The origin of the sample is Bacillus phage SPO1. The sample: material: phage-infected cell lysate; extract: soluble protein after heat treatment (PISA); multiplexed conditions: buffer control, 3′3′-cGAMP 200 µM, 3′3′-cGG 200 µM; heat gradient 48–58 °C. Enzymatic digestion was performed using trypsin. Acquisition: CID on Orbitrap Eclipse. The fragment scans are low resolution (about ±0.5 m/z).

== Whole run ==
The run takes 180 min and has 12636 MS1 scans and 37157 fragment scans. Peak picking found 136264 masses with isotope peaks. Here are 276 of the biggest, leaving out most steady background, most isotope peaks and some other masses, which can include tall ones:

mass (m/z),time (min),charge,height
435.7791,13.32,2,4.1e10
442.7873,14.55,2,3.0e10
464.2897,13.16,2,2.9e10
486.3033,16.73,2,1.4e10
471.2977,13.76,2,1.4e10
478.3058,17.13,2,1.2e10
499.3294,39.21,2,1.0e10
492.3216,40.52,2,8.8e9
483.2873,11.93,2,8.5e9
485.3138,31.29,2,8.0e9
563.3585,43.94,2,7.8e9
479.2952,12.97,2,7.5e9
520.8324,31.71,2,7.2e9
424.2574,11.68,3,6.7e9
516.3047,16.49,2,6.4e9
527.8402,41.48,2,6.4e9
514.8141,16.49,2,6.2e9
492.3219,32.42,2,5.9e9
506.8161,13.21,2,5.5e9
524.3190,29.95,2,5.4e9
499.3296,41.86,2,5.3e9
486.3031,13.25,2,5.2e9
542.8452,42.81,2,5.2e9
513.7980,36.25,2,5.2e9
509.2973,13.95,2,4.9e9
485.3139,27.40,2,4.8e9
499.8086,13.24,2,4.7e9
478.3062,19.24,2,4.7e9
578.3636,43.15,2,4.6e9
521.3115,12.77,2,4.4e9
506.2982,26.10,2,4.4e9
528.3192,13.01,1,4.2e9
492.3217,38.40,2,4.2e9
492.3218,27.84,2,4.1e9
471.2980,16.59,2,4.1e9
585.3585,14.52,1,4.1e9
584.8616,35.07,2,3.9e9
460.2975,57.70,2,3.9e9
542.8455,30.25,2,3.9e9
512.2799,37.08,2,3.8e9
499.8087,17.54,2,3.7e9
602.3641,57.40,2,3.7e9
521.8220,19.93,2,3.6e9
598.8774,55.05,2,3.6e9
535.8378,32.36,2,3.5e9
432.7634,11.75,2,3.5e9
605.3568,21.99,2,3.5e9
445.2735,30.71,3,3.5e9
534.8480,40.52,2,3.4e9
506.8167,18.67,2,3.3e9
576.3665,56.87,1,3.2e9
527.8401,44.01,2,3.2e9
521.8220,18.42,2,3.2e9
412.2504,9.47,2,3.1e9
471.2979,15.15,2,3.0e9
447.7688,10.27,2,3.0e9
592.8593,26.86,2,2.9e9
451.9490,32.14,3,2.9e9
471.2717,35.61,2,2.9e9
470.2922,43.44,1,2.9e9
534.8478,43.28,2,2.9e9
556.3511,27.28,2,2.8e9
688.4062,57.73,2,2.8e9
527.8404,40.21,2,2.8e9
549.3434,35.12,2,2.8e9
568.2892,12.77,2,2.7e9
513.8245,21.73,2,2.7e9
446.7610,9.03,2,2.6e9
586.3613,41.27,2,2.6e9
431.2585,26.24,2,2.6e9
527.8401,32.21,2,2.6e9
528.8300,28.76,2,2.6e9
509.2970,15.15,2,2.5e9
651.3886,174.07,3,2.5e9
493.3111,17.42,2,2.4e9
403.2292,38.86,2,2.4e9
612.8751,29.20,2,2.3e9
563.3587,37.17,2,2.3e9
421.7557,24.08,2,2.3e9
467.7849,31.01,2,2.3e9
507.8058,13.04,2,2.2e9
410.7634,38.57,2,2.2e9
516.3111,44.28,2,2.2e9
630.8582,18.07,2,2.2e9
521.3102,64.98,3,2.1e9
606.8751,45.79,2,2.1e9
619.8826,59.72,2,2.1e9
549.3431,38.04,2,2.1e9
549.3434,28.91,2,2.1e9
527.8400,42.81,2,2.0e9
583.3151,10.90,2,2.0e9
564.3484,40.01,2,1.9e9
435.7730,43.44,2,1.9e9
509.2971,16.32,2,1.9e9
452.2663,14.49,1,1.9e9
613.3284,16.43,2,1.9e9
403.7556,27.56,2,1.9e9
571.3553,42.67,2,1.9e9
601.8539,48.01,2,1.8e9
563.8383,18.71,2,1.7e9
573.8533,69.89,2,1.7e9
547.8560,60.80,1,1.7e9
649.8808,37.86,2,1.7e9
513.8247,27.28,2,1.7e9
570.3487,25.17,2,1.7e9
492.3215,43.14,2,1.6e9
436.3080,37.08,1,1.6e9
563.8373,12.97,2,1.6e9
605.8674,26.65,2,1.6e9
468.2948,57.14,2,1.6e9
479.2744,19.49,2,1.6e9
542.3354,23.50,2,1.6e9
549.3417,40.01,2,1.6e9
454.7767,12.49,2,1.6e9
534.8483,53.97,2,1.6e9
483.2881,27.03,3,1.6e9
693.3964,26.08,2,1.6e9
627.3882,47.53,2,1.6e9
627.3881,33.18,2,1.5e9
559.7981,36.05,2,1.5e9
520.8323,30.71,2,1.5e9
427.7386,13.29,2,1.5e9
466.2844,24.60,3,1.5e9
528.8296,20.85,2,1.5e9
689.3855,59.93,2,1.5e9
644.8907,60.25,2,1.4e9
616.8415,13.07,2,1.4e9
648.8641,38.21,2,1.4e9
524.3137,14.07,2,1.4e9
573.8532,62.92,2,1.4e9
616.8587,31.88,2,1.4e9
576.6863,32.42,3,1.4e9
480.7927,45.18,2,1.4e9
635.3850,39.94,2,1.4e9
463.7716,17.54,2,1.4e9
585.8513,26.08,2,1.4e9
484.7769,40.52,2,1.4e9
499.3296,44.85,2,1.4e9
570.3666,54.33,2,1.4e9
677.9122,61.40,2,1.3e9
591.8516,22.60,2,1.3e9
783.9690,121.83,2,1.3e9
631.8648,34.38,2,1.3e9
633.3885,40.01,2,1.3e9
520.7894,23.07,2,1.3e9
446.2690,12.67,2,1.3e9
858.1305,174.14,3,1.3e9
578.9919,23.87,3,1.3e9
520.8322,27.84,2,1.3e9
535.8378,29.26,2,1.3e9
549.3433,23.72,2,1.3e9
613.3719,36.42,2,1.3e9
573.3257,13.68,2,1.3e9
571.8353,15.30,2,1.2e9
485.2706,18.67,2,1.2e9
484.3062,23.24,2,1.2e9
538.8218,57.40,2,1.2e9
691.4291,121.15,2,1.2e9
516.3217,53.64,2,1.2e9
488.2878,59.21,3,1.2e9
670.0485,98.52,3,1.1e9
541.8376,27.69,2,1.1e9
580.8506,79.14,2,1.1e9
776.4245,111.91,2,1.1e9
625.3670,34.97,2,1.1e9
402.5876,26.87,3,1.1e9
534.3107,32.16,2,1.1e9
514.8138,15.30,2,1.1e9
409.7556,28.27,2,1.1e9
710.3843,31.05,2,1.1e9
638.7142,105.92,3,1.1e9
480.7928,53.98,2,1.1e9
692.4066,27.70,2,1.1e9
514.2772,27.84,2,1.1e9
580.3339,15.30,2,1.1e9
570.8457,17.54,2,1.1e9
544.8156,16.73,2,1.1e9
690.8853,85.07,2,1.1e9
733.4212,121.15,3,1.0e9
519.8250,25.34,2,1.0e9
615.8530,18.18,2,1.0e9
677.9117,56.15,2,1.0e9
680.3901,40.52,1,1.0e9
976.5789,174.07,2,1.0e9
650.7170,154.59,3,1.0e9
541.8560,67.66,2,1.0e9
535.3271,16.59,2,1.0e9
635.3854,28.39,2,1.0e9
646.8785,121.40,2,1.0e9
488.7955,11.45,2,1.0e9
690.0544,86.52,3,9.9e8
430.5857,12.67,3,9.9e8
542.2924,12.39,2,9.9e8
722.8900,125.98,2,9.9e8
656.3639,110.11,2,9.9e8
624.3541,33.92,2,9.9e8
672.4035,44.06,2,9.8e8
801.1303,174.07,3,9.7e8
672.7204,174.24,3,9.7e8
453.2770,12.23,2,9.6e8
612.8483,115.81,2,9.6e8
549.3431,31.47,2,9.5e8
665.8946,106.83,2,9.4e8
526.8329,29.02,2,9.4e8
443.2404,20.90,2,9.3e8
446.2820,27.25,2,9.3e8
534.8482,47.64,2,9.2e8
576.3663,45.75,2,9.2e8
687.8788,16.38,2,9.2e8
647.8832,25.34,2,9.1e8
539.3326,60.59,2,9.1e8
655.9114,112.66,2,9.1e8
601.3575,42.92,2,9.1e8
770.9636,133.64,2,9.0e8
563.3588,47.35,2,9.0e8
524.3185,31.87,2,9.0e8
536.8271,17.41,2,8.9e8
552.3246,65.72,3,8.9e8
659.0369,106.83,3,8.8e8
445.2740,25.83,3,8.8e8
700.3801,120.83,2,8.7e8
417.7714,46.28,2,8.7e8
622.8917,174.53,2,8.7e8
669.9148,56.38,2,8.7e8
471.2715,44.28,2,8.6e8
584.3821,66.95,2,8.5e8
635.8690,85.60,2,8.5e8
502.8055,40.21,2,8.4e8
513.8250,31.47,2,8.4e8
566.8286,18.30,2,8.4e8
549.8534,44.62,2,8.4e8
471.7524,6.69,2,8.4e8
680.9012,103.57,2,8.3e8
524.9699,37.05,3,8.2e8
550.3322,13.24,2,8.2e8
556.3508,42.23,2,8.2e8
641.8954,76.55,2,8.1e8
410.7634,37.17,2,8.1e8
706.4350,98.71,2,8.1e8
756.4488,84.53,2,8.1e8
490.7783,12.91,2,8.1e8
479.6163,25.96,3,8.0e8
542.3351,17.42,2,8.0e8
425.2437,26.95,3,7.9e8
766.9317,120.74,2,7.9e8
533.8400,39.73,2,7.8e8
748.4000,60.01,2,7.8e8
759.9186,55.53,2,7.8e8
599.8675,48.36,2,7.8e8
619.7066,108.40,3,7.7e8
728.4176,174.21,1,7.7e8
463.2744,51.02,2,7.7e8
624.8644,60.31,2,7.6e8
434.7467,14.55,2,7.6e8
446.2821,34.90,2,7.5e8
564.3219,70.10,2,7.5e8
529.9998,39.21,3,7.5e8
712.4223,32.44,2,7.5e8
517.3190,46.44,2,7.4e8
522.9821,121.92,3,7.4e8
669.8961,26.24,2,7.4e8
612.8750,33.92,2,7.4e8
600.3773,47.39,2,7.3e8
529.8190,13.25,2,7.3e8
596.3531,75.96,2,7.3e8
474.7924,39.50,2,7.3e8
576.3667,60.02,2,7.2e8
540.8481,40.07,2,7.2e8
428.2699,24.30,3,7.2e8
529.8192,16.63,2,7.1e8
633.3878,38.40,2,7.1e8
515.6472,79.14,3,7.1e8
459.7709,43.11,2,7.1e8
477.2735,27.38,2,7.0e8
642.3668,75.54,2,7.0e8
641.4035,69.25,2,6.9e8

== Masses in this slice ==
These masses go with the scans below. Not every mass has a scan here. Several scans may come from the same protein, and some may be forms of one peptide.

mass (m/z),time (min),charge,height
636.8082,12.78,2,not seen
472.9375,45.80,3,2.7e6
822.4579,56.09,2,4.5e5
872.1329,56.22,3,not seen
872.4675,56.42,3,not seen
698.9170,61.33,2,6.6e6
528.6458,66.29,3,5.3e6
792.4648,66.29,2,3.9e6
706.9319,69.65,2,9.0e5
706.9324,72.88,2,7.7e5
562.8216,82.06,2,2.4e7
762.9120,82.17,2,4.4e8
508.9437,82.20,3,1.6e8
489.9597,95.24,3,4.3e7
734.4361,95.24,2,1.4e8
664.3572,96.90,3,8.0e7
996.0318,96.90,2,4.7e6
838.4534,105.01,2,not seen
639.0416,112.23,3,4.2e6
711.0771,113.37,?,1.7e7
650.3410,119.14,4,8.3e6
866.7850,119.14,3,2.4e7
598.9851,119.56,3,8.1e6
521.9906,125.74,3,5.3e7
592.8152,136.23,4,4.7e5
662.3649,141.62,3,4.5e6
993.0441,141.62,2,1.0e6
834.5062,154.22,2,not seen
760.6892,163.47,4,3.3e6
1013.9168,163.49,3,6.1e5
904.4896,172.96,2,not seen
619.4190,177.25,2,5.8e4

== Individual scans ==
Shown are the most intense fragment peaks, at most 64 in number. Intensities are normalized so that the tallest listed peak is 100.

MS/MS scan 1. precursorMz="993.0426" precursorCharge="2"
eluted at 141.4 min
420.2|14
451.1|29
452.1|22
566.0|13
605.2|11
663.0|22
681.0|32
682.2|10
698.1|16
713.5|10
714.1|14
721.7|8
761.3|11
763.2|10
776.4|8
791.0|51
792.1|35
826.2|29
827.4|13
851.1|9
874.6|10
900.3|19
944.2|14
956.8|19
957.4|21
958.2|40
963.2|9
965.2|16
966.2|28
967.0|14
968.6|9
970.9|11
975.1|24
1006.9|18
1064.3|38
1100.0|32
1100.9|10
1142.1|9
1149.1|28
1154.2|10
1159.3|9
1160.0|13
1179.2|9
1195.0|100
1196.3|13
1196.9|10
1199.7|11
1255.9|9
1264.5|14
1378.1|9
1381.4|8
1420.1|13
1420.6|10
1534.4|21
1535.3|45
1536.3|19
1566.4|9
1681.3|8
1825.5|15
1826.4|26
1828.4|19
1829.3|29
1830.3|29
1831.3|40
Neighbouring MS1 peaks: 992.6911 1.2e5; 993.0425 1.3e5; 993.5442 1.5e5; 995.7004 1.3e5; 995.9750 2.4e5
Peak identities: 420.2 is b1, 451.1 is y1, 566.0 is y2, 605.2 is b3, 713.5 is y3, 763.2 is a5, 791.0 is b5, 826.2 is y4, 827.4 is y4 iso1, 1159.3 is b9, 1534.4 is b12
ID: (tmtpro)-DANGEPTGLLFDK(tmtpro), probability 98%

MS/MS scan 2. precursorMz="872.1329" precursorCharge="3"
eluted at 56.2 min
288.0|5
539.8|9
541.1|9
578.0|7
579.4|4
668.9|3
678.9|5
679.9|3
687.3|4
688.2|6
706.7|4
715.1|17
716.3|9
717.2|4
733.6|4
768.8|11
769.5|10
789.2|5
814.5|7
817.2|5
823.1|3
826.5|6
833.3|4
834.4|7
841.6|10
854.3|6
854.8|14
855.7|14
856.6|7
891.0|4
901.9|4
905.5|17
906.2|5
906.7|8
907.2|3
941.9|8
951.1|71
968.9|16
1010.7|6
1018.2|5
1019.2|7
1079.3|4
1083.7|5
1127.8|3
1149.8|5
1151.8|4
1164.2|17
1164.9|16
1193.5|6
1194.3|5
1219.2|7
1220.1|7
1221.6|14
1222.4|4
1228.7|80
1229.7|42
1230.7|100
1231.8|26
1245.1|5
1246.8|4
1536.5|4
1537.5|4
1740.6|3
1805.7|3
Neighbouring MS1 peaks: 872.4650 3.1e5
Peak identities: 288.0 is y2, 539.8 is b7 2+, 687.3 is a4, 715.1 is b4, 716.3 is b4 iso1, 768.8 is y10 2+, 833.3 is y11 2+, 901.9 is y12 2+, 905.5 is y7, 941.9 is y13-H2O 2+ or y13-NH3 2+, 968.9 is b12 2+, 1018.2 is b13 2+, 1019.2 is y14 2+, 1083.7 is y15 2+, 1164.2 is b15 2+
ID: (tmtpro)-GSEHPHEAQK(tmtpro)PEVYELR, probability 99%

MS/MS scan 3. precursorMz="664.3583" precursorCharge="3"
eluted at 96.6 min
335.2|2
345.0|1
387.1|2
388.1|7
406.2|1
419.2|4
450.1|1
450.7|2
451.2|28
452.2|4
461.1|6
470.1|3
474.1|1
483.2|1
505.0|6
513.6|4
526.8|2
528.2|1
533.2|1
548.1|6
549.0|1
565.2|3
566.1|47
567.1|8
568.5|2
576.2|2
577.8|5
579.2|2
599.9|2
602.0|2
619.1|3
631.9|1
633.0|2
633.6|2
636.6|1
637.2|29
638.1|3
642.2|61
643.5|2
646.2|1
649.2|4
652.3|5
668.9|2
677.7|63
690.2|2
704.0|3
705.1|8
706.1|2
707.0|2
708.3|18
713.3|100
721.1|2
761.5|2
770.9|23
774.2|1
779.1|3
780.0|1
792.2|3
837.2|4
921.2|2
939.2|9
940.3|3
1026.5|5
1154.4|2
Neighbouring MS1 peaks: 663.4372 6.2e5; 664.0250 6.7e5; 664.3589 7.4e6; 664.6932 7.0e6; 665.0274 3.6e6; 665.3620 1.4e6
Peak identities: 419.2 is y5 2+, 451.2 is y1, 452.2 is y1 iso1, 461.1 is b6-H2O 2+, 470.1 is b6 2+, 505.0 is b2, 513.6 is b7 2+, 566.1 is y2, 567.1 is y2 iso1, 576.2 is b3, 577.8 is b8 2+, 619.1 is y3-H2O, 637.2 is y3, 638.1 is y3 iso1, 642.2 is b9 2+, 677.7 is b10 2+, 705.1 is b4, 706.1 is b4 iso1, 708.3 is y4 or y10 2+, 713.3 is b11 2+, 770.9 is b12 2+, 792.2 is b5, 837.2 is y5, 939.2 is b6, 940.3 is b6 iso1, 1026.5 is b7, 1154.4 is b8
ID: (tmtpro)-TVAESFSQEAADK(tmtpro), probability 99%

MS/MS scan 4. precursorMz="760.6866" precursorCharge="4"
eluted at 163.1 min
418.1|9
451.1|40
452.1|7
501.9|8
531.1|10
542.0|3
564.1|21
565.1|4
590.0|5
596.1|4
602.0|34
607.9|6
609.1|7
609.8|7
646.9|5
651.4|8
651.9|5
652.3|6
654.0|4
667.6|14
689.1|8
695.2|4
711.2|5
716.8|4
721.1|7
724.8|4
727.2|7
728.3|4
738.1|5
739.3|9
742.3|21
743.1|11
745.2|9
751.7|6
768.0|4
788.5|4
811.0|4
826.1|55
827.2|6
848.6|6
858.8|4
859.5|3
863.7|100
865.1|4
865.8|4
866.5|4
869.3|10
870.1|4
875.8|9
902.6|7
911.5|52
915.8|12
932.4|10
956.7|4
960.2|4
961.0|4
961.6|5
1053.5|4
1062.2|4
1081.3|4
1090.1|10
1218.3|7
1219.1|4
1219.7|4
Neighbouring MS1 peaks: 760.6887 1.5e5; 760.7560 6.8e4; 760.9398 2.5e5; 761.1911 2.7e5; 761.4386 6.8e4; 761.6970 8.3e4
Peak identities: 451.1 is y1, 452.1 is y1 iso1, 531.1 is b8 2+, 564.1 is y2, 565.1 is y2 iso1, 590.0 is b3, 651.4 is b10 2+, 689.1 is b4, 826.1 is y9 2+, 869.3 is y10 2+, 911.5 is b12 2+, 932.4 is b7
ID: (tmtpro)-GEVVGADEQISK(tmtpro)PEISDLIK(tmtpro), probability 85%

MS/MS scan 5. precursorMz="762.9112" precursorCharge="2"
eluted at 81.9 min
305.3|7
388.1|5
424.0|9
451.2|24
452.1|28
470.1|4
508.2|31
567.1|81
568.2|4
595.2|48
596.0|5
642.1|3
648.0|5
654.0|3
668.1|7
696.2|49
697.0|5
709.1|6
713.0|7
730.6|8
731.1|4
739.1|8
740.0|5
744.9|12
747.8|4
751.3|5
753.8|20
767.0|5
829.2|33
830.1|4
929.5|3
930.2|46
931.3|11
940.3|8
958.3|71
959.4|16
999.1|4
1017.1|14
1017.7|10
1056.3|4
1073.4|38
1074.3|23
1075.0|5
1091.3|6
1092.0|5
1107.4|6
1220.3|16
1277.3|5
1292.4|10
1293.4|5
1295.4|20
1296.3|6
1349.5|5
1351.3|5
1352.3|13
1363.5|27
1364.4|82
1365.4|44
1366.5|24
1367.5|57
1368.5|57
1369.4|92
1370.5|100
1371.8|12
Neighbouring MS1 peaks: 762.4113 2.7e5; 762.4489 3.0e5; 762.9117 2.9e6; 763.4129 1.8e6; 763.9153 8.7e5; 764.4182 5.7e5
Peak identities: 424.0 is a1, 451.2 is y1, 452.1 is b1, 508.2 is y2, 567.1 is b2, 568.2 is b2 iso1, 595.2 is y3, 668.1 is a3, 696.2 is b3, 697.0 is b3 iso1, 739.1 is a4, 753.8 is precursor-H2O 2+, 767.0 is b4, 829.2 is y5, 830.1 is y5 iso1, 930.2 is b5, 931.3 is b5 iso1, 940.3 is y6-H2O, 958.3 is y6, 959.4 is y6 iso1, 999.1 is b6-H2O, 1017.1 is b6, 1073.4 is y7
ID: (tmtpro)-FDEAYSGK(tmtpro), probability 99%

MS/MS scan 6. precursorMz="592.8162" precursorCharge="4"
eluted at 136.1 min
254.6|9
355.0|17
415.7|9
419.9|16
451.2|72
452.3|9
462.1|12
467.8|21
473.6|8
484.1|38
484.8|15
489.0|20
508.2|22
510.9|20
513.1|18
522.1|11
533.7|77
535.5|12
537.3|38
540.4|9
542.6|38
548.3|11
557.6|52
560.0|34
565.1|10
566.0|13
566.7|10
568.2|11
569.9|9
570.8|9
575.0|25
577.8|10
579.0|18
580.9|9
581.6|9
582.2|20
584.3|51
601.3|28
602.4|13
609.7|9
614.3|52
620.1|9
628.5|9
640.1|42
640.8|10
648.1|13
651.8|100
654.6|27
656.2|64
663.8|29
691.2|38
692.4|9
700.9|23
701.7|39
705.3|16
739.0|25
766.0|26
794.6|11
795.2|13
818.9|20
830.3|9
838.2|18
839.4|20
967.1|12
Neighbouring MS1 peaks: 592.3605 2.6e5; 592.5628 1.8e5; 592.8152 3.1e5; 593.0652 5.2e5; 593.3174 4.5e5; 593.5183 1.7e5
Peak identities: 451.2 is y1, 452.3 is y1 iso1, 537.3 is y6 2+, 560.0 is y11 3+, 584.3 is b7 2+, 601.3 is y7 2+, 620.1 is b2, 651.8 is y8 2+, 691.2 is b3, 766.0 is y10 2+, 830.3 is y4, 839.4 is y11 2+
ID: (tmtpro)-EWAFEVTQDQEHLK(tmtpro), probability 99%

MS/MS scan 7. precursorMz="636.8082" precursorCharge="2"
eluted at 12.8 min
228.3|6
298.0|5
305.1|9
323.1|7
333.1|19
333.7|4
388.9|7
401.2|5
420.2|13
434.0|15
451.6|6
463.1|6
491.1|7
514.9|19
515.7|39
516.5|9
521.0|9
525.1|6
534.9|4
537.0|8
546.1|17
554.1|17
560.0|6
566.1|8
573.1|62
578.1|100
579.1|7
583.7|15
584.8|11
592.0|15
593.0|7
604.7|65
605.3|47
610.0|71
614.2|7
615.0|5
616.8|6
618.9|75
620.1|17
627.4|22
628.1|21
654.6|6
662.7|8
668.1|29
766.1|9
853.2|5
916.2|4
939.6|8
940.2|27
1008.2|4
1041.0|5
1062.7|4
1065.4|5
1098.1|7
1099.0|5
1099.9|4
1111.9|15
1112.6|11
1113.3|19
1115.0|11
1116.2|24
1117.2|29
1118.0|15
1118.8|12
Peak identities: 333.1 is y3, 605.3 is b3, 668.1 is y6, 766.1 is y7-NH3, 940.2 is b6
ID: (tmtpro)-ANDGYDASR, probability 85%

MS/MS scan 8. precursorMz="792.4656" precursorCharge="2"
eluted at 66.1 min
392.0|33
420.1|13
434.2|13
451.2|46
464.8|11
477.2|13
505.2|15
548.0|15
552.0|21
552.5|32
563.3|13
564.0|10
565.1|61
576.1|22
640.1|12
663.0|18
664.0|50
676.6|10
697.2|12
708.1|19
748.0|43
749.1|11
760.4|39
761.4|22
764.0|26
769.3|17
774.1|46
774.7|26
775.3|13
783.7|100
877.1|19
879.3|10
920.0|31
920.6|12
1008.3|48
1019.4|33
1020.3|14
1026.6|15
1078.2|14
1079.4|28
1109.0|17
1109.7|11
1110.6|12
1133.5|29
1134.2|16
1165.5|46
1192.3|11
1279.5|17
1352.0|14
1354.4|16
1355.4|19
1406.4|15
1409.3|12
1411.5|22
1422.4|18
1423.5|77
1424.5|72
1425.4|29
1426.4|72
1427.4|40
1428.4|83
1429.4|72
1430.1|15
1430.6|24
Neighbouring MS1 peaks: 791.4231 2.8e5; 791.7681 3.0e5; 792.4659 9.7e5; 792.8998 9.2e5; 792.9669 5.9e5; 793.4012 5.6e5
Peak identities: 392.0 is b1, 451.2 is y1, 477.2 is a2, 505.2 is b2, 548.0 is a3 or y2-NH3, 565.1 is y2, 576.1 is b3, 664.0 is y3, 920.0 is b6, 1008.3 is y6, 1019.4 is b7, 1020.3 is b7 iso1, 1079.4 is y7, 1133.5 is b8, 1192.3 is y8
ID: (tmtpro)-SLATNEVNK(tmtpro), probability 99%

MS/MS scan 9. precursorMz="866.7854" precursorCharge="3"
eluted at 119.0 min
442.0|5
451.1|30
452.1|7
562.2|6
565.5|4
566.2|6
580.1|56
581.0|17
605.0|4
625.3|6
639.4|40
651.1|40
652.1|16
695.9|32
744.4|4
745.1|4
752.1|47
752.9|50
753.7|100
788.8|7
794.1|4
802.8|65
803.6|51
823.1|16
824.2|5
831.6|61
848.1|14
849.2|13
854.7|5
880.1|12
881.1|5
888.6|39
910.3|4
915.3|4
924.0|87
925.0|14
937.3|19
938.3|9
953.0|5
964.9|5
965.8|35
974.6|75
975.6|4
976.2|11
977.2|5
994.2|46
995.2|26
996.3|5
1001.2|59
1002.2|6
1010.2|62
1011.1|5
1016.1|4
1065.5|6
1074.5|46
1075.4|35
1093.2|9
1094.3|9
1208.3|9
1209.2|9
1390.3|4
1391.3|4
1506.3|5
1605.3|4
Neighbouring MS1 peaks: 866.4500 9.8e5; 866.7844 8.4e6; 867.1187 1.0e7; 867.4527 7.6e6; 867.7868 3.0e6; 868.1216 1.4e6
Peak identities: 442.0 is b1, 451.1 is y1, 452.1 is y1 iso1, 562.2 is y2-H2O, 565.5 is b8 2+, 580.1 is y2, 581.0 is y2 iso1, 639.4 is b9 2+, 651.1 is y3, 652.1 is y3 iso1, 695.9 is b10 2+, 752.1 is y4, 753.7 is b11 2+, 802.8 is b12 2+, 823.1 is y5, 824.2 is y5 iso1, 831.6 is b13 2+, 848.1 is b5, 880.1 is y6, 881.1 is y6 iso1, 888.6 is b15 2+, 924.0 is b16 2+, 937.3 is y7, 938.3 is y7 iso1, 974.6 is b17 2+, 976.2 is y8-H2O, 977.2 is y8-H2O iso1, 994.2 is y8, 995.2 is y8 iso1, 1010.2 is b18 2+, 1016.1 is b7, 1065.5 is b19-H2O 2+, 1074.5 is b19 2+, 1093.2 is y9, 1208.3 is y10, 1390.3 is b10
ID: (tmtpro)-HYGGEPANFLDVGGGATAEK(tmtpro), probability 99%

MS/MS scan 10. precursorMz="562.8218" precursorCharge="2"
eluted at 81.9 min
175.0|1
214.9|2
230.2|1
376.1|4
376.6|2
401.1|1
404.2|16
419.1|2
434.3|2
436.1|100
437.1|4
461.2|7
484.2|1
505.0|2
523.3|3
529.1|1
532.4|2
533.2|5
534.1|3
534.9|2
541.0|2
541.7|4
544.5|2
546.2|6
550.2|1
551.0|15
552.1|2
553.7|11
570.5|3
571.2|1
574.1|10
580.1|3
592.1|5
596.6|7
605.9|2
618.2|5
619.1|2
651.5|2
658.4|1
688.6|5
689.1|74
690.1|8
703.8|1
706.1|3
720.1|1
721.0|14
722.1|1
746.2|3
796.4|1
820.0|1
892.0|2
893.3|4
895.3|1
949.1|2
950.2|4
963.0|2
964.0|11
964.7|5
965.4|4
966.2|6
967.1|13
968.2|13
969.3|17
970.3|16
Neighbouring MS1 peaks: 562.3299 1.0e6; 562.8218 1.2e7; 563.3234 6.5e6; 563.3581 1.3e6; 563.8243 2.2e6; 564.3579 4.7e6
Peak identities: 376.1 is a1, 404.2 is b1, 436.1 is y4, 437.1 is y4 iso1, 461.2 is b2, 546.2 is a3, 551.0 is y5, 552.1 is y5 iso1, 553.7 is precursor-H2O 2+, 574.1 is b3, 689.1 is b4, 690.1 is b4 iso1, 721.0 is y7, 722.1 is y7 iso1, 746.2 is b5, 893.3 is b6, 950.2 is b7
ID: (tmtpro)-VGIN(deam)GFGR, probability 98%

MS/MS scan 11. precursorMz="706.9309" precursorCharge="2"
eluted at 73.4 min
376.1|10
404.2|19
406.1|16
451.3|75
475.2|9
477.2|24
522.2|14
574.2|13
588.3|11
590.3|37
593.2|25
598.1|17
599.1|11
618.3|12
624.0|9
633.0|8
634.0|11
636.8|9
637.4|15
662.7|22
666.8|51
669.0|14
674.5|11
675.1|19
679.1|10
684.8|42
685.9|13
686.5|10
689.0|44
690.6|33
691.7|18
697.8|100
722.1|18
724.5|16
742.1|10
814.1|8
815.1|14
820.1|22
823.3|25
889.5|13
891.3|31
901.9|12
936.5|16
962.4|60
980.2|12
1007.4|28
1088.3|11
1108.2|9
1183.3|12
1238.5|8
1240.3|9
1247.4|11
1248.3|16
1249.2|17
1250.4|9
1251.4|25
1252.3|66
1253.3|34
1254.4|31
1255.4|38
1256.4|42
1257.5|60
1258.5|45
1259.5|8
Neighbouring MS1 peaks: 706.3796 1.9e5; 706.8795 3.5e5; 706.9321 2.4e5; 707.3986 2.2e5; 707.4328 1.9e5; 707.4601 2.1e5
Peak identities: 406.1 is b1, 451.3 is y1, 477.2 is b2, 522.2 is y2, 590.3 is b3, 593.2 is y3, 697.8 is precursor-H2O 2+, 722.1 is y4, 823.3 is y5, 891.3 is b6, 936.5 is y6, 962.4 is b7, 1007.4 is y7
ID: (tmtpro)-TALTEAAK(tmtpro), probability 99%

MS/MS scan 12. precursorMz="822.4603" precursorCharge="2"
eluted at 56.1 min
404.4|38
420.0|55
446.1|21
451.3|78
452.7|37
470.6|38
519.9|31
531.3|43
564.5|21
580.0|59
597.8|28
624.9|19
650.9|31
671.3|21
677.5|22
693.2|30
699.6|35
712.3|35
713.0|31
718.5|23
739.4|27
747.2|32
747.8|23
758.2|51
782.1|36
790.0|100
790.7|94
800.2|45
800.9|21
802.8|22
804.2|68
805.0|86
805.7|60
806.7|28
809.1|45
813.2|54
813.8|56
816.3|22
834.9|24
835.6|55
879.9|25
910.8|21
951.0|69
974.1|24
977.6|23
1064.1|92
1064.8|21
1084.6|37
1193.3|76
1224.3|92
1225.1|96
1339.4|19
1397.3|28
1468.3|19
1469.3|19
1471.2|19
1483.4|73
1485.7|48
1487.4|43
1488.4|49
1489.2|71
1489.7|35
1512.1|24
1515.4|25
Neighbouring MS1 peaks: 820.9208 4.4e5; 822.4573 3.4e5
Peak identities: no assignments
ID: none found

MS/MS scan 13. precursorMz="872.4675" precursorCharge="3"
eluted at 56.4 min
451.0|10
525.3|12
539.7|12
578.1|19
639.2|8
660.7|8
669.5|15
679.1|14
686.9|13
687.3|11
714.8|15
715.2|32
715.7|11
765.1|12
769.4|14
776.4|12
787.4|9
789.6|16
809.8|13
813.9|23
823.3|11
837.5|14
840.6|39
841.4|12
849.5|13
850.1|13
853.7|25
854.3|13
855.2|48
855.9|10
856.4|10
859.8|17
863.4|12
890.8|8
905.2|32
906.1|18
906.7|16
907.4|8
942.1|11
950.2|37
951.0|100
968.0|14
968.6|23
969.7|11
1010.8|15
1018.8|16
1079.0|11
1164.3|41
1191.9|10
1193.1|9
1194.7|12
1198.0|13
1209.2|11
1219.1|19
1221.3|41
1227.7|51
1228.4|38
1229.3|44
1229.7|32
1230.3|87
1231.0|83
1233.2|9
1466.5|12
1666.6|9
Peak identities: 539.7 is b7 2+, 578.1 is b3, 639.2 is b9 2+, 669.5 is y8 2+, 679.1 is y5 or b13 3+, 715.2 is b4, 769.4 is y10 2+, 776.4 is b15 3+, 855.2 is b10 2+, 905.2 is y7, 906.1 is y7 iso1, 951.0 is y13 2+, 968.6 is b12 2+, 1018.8 is y14 2+, 1164.3 is b15 2+
ID: (tmtpro)-GSEHPHEAQK(tmtpro)PEVYELR with an M+1 precursor, probability 70%

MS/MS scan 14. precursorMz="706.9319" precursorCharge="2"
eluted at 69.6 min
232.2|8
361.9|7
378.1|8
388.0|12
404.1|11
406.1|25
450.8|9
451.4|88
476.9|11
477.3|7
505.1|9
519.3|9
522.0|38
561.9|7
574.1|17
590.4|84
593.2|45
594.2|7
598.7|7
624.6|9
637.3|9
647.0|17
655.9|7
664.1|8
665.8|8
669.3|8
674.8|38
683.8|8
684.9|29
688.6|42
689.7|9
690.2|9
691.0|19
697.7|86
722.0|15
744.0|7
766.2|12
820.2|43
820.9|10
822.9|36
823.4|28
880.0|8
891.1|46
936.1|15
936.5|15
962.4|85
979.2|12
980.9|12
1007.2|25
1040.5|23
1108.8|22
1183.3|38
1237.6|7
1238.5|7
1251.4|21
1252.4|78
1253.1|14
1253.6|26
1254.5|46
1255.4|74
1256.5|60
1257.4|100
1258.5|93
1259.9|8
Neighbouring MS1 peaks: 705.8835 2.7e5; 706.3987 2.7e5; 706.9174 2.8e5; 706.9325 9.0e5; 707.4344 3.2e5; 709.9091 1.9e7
The same precursor as scan 11, but 4 min earlier. Shared peaks include scan 11's b7, y1, y2, y3, y4, y5, y6 and y7.
Peak identities: 361.9 is y4 2+, 378.1 is a1, 406.1 is b1, 451.4 is y1, 476.9 is b2, 505.1 is y2-NH3, 522.0 is y2, 590.4 is b3, 593.2 is y3, 594.2 is y3 iso1, 697.7 is precursor-H2O 2+, 722.0 is y4, 820.2 is b5, 823.4 is y5, 891.1 is b6, 936.5 is y6, 962.4 is b7, 1007.2 is y7
ID: (tmtpro)-TALTEAAK(tmtpro), probability 99%

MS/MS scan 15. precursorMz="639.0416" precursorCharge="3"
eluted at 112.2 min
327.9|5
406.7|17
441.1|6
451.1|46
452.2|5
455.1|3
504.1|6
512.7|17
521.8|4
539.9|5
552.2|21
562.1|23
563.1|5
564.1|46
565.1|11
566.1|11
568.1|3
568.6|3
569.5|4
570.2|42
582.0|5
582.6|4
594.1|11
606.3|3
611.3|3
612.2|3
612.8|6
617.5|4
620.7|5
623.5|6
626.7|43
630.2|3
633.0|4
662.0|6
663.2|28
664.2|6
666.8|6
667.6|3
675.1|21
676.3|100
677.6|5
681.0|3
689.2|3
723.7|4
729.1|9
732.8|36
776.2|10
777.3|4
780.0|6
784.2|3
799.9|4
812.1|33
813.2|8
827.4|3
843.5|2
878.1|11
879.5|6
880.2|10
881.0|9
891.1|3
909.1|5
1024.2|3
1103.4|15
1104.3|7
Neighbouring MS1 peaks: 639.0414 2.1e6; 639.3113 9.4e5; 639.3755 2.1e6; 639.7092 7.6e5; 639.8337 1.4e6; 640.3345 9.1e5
Peak identities: 451.1 is y1, 452.2 is y1 iso1, 512.7 is y6 2+, 564.1 is y2, 565.1 is y2 iso1, 570.2 is y7 2+, 630.2 is b3-NH3, 676.3 is b9 2+, 732.8 is b10 2+, 776.2 is b4
ID: (tmtpro)-GEREDLIAYLK(tmtpro), probability 65%

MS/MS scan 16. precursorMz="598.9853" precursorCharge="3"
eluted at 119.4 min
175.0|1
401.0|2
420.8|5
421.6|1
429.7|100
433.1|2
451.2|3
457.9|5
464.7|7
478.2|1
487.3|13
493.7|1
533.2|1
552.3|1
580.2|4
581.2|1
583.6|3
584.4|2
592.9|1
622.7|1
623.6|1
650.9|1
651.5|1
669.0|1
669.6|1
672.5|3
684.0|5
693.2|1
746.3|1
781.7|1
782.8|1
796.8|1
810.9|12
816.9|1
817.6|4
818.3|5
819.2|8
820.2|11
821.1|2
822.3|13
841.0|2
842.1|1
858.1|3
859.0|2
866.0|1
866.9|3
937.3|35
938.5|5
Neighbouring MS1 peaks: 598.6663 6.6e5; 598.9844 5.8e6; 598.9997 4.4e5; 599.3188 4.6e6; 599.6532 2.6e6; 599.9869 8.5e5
Peak identities: 429.7 is y7 2+, 433.1 is b1, 457.9 is y4, 487.3 is y8 2+, 580.2 is b2, 581.2 is b2 iso1, 810.9 is b11 2+, 822.3 is b4, 937.3 is b5
ID: (tmtpro)-QFLEDPFRPGER, probability 99%

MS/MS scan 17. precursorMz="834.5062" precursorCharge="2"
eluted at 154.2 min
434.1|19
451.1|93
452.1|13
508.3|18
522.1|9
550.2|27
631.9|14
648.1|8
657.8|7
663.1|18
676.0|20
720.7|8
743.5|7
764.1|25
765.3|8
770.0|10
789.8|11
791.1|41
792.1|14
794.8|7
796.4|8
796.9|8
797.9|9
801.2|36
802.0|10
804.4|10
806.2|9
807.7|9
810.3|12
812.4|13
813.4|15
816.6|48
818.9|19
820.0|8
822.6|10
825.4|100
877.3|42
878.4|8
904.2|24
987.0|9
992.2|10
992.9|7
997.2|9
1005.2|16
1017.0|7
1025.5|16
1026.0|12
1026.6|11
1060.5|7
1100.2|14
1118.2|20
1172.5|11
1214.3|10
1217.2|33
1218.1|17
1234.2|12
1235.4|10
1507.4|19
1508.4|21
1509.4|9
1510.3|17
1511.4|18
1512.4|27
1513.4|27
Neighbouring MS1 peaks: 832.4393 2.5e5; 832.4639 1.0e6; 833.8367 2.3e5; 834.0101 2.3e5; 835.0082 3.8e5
Peak identities: 434.1 is b1 or y1-NH3, 451.1 is y1, 452.1 is y1 iso1, 550.2 is y2, 648.1 is a3, 663.1 is y3, 676.0 is b3, 764.1 is y4, 765.3 is y4 iso1, 791.1 is b4, 792.1 is b4 iso1, 825.4 is precursor-H2O 2+, 877.3 is y5, 878.4 is y5 iso1, 904.2 is b5, 992.2 is y6, 1005.2 is b6, 1100.2 is b7-H2O, 1118.2 is b7
ID: (tmtpro)-ELEDLTLVK(tmtpro), probability 99%

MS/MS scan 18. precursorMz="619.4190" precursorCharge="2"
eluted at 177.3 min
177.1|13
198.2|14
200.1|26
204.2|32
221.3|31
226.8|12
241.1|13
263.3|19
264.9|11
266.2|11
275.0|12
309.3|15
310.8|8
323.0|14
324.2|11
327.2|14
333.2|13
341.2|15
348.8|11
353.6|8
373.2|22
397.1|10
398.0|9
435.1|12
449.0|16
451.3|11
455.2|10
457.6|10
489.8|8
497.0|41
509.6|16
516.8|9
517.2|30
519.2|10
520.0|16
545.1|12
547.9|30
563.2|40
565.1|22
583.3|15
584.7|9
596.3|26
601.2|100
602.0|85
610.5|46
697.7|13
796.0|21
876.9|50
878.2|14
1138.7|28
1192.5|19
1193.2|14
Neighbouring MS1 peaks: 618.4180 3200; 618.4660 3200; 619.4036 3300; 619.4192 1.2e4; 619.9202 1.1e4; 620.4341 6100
Peak identities: no assignments
ID: no reliable match

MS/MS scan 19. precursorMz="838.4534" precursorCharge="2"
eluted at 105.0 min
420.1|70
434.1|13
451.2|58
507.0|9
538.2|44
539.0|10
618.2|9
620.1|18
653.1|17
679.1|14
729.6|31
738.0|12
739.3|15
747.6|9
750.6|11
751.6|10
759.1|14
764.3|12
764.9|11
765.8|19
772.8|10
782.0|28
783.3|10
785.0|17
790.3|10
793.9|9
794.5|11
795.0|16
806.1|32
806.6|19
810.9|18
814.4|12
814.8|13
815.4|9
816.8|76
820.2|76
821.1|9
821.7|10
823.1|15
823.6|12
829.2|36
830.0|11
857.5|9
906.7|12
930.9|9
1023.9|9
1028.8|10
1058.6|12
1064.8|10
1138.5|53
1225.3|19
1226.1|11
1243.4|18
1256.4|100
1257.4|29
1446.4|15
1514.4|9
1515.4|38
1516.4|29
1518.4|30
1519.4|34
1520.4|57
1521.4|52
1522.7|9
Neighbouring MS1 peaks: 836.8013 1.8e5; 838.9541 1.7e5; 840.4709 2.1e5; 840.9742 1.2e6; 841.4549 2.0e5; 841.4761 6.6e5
Peak identities: 420.1 is b1, 434.1 is y1-NH3, 451.2 is y1, 538.2 is y2, 653.1 is y3, 764.3 is y4-H2O, 782.0 is y4, 829.2 is precursor-H2O 2+, 1138.5 is b7, 1225.3 is b8, 1256.4 is y8, 1257.4 is y8 iso1
ID: (tmtpro)-DVEFVEDSK(tmtpro), probability 99%

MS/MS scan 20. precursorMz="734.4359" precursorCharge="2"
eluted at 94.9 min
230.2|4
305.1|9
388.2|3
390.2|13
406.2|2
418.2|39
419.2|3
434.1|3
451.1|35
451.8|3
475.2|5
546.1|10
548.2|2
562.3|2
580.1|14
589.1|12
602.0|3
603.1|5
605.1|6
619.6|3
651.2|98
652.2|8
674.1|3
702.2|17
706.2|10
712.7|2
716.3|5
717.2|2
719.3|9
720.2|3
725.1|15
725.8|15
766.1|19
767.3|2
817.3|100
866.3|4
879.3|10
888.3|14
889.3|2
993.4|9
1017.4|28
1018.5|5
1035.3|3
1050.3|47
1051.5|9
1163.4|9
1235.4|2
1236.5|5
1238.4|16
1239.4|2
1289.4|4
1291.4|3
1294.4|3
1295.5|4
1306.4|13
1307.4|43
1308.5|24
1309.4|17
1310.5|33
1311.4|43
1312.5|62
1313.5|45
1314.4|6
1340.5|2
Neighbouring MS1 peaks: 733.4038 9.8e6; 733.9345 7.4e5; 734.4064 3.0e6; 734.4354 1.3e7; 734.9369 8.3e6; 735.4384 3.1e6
Peak identities: 390.2 is a1, 418.2 is b1, 419.2 is b1 iso1, 434.1 is y1-NH3, 451.1 is y1, 475.2 is b2, 562.3 is y2-H2O, 580.1 is y2, 589.1 is b3, 651.2 is y3, 652.2 is y3 iso1, 702.2 is b4, 725.1 is precursor-H2O 2+, 766.1 is y4, 767.3 is y4 iso1, 817.3 is b5, 879.3 is y5, 888.3 is b6, 889.3 is b6 iso1, 993.4 is y6, 1017.4 is b7, 1018.5 is b7 iso1, 1050.3 is y7, 1051.5 is y7 iso1
ID: (tmtpro)-LGNLDAEK(tmtpro), probability 99%

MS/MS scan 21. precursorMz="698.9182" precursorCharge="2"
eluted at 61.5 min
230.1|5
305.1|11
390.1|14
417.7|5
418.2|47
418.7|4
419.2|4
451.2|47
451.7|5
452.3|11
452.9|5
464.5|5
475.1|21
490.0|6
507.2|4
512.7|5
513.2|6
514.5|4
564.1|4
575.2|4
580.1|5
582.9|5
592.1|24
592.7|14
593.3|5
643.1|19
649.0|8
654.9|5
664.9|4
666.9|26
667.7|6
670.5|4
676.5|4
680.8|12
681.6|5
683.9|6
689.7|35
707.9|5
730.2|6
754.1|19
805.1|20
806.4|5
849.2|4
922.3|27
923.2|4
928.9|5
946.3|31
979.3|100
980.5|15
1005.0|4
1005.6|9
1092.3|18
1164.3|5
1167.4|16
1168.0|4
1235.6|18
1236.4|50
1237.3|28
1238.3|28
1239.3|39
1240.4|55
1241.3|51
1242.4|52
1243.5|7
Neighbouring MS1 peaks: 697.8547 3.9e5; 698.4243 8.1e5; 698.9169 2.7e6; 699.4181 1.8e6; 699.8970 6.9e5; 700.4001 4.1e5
Peak identities: 390.1 is a1, 418.2 is b1, 451.2 is y1, 475.1 is b2, 580.1 is y2, 643.1 is b4, 649.0 is y3-H2O, 666.9 is y3, 667.7 is y3 iso1, 689.7 is precursor-H2O 2+, 730.2 is b5, 754.1 is y4, 922.3 is y6, 923.2 is y6 iso1, 946.3 is b7, 979.3 is y7, 980.5 is y7 iso1
ID: (tmtpro)-LGPASSEK(tmtpro), probability 99%

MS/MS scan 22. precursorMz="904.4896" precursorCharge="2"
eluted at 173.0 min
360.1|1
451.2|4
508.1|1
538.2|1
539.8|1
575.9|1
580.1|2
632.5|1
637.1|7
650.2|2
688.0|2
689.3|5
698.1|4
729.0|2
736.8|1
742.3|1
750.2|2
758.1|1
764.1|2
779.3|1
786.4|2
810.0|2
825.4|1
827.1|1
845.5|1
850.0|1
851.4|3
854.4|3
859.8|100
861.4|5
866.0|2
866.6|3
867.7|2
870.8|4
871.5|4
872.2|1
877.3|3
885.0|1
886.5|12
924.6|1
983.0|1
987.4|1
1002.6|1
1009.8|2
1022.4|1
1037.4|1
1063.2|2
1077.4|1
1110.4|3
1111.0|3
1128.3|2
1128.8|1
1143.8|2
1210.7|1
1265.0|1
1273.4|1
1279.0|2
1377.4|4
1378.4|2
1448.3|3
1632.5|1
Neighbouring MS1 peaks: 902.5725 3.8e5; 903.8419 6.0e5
Peak identities: 698.1 is b3, 1110.4 is y11, 1377.4 is b9, 1378.4 is b9 iso1
ID: (tmtpro)-ETYPELNIIAGNVA, probability 90%

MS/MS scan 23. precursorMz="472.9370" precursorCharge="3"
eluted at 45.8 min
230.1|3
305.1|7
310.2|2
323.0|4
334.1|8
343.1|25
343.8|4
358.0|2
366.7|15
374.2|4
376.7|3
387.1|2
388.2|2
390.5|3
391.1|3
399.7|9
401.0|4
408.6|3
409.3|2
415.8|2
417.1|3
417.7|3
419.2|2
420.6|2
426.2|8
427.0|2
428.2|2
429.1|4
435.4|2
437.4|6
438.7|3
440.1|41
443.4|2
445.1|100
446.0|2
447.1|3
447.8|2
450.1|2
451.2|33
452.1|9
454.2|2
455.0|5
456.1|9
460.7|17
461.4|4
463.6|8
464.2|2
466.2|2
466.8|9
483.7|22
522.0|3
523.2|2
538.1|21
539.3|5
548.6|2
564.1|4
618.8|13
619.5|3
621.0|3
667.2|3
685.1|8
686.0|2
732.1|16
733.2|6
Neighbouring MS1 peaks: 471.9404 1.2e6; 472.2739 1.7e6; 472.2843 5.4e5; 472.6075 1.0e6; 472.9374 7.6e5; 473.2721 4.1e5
Peak identities: 343.1 is y3 2+, 366.7 is b4 2+, 399.7 is y4 2+, 426.2 is y5-H2O 2+, 440.1 is b5 2+, 451.2 is y1, 452.1 is y1 iso1, 466.8 is precursor-H2O 3+, 483.7 is b6 2+, 538.1 is y2, 667.2 is y3-H2O, 685.1 is y3, 686.0 is y3 iso1, 732.1 is b4, 733.2 is b4 iso1
ID: (tmtpro)-DQALM(ox)SK(tmtpro), probability 99%

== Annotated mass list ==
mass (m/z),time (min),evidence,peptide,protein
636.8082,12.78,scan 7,(tmtpro)-ANDGYDASR,-
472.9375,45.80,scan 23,(tmtpro)-DQALM(ox)SK(tmtpro),-
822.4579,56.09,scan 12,unknown,-
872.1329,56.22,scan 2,(tmtpro)-GSEHPHEAQK(tmtpro)PEVYELR,-
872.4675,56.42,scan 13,(tmtpro)-GSEHPHEAQK(tmtpro)PEVYELR with an M+1 precursor (uncertain),-
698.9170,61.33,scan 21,(tmtpro)-LGPASSEK(tmtpro),-
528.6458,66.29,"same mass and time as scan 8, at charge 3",(tmtpro)-SLATNEVNK(tmtpro),-
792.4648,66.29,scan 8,(tmtpro)-SLATNEVNK(tmtpro),-
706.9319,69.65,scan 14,(tmtpro)-TALTEAAK(tmtpro),-
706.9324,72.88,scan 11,(tmtpro)-TALTEAAK(tmtpro),-
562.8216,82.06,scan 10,(tmtpro)-VGIN(deam)GFGR,-
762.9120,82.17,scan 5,(tmtpro)-FDEAYSGK(tmtpro),-
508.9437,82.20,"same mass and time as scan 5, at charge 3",(tmtpro)-FDEAYSGK(tmtpro),-
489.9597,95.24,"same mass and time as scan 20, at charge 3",(tmtpro)-LGNLDAEK(tmtpro),-
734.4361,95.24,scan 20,(tmtpro)-LGNLDAEK(tmtpro),-
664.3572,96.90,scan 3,(tmtpro)-TVAESFSQEAADK(tmtpro),-
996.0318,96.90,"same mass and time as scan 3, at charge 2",(tmtpro)-TVAESFSQEAADK(tmtpro),-
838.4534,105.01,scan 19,(tmtpro)-DVEFVEDSK(tmtpro),-
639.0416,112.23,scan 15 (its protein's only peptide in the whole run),(tmtpro)-GEREDLIAYLK(tmtpro) (uncertain),"CYCS of Bos taurus, a contaminant, if the peptide is right (rests on one peptide)"
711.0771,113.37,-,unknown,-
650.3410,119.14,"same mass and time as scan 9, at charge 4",(tmtpro)-HYGGEPANFLDVGGGATAEK(tmtpro),-
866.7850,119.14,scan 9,(tmtpro)-HYGGEPANFLDVGGGATAEK(tmtpro),-
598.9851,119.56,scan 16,(tmtpro)-QFLEDPFRPGER,-
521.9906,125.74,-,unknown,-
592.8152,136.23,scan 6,(tmtpro)-EWAFEVTQDQEHLK(tmtpro),-
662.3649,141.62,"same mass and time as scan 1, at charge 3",(tmtpro)-DANGEPTGLLFDK(tmtpro),-
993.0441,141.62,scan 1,(tmtpro)-DANGEPTGLLFDK(tmtpro),-
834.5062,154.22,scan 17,(tmtpro)-ELEDLTLVK(tmtpro),-
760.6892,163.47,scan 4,(tmtpro)-GEVVGADEQISK(tmtpro)PEISDLIK(tmtpro),-
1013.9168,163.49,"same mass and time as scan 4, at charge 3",(tmtpro)-GEVVGADEQISK(tmtpro)PEISDLIK(tmtpro),-
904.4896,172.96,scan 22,(tmtpro)-ETYPELNIIAGNVA,-
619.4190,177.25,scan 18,unknown,-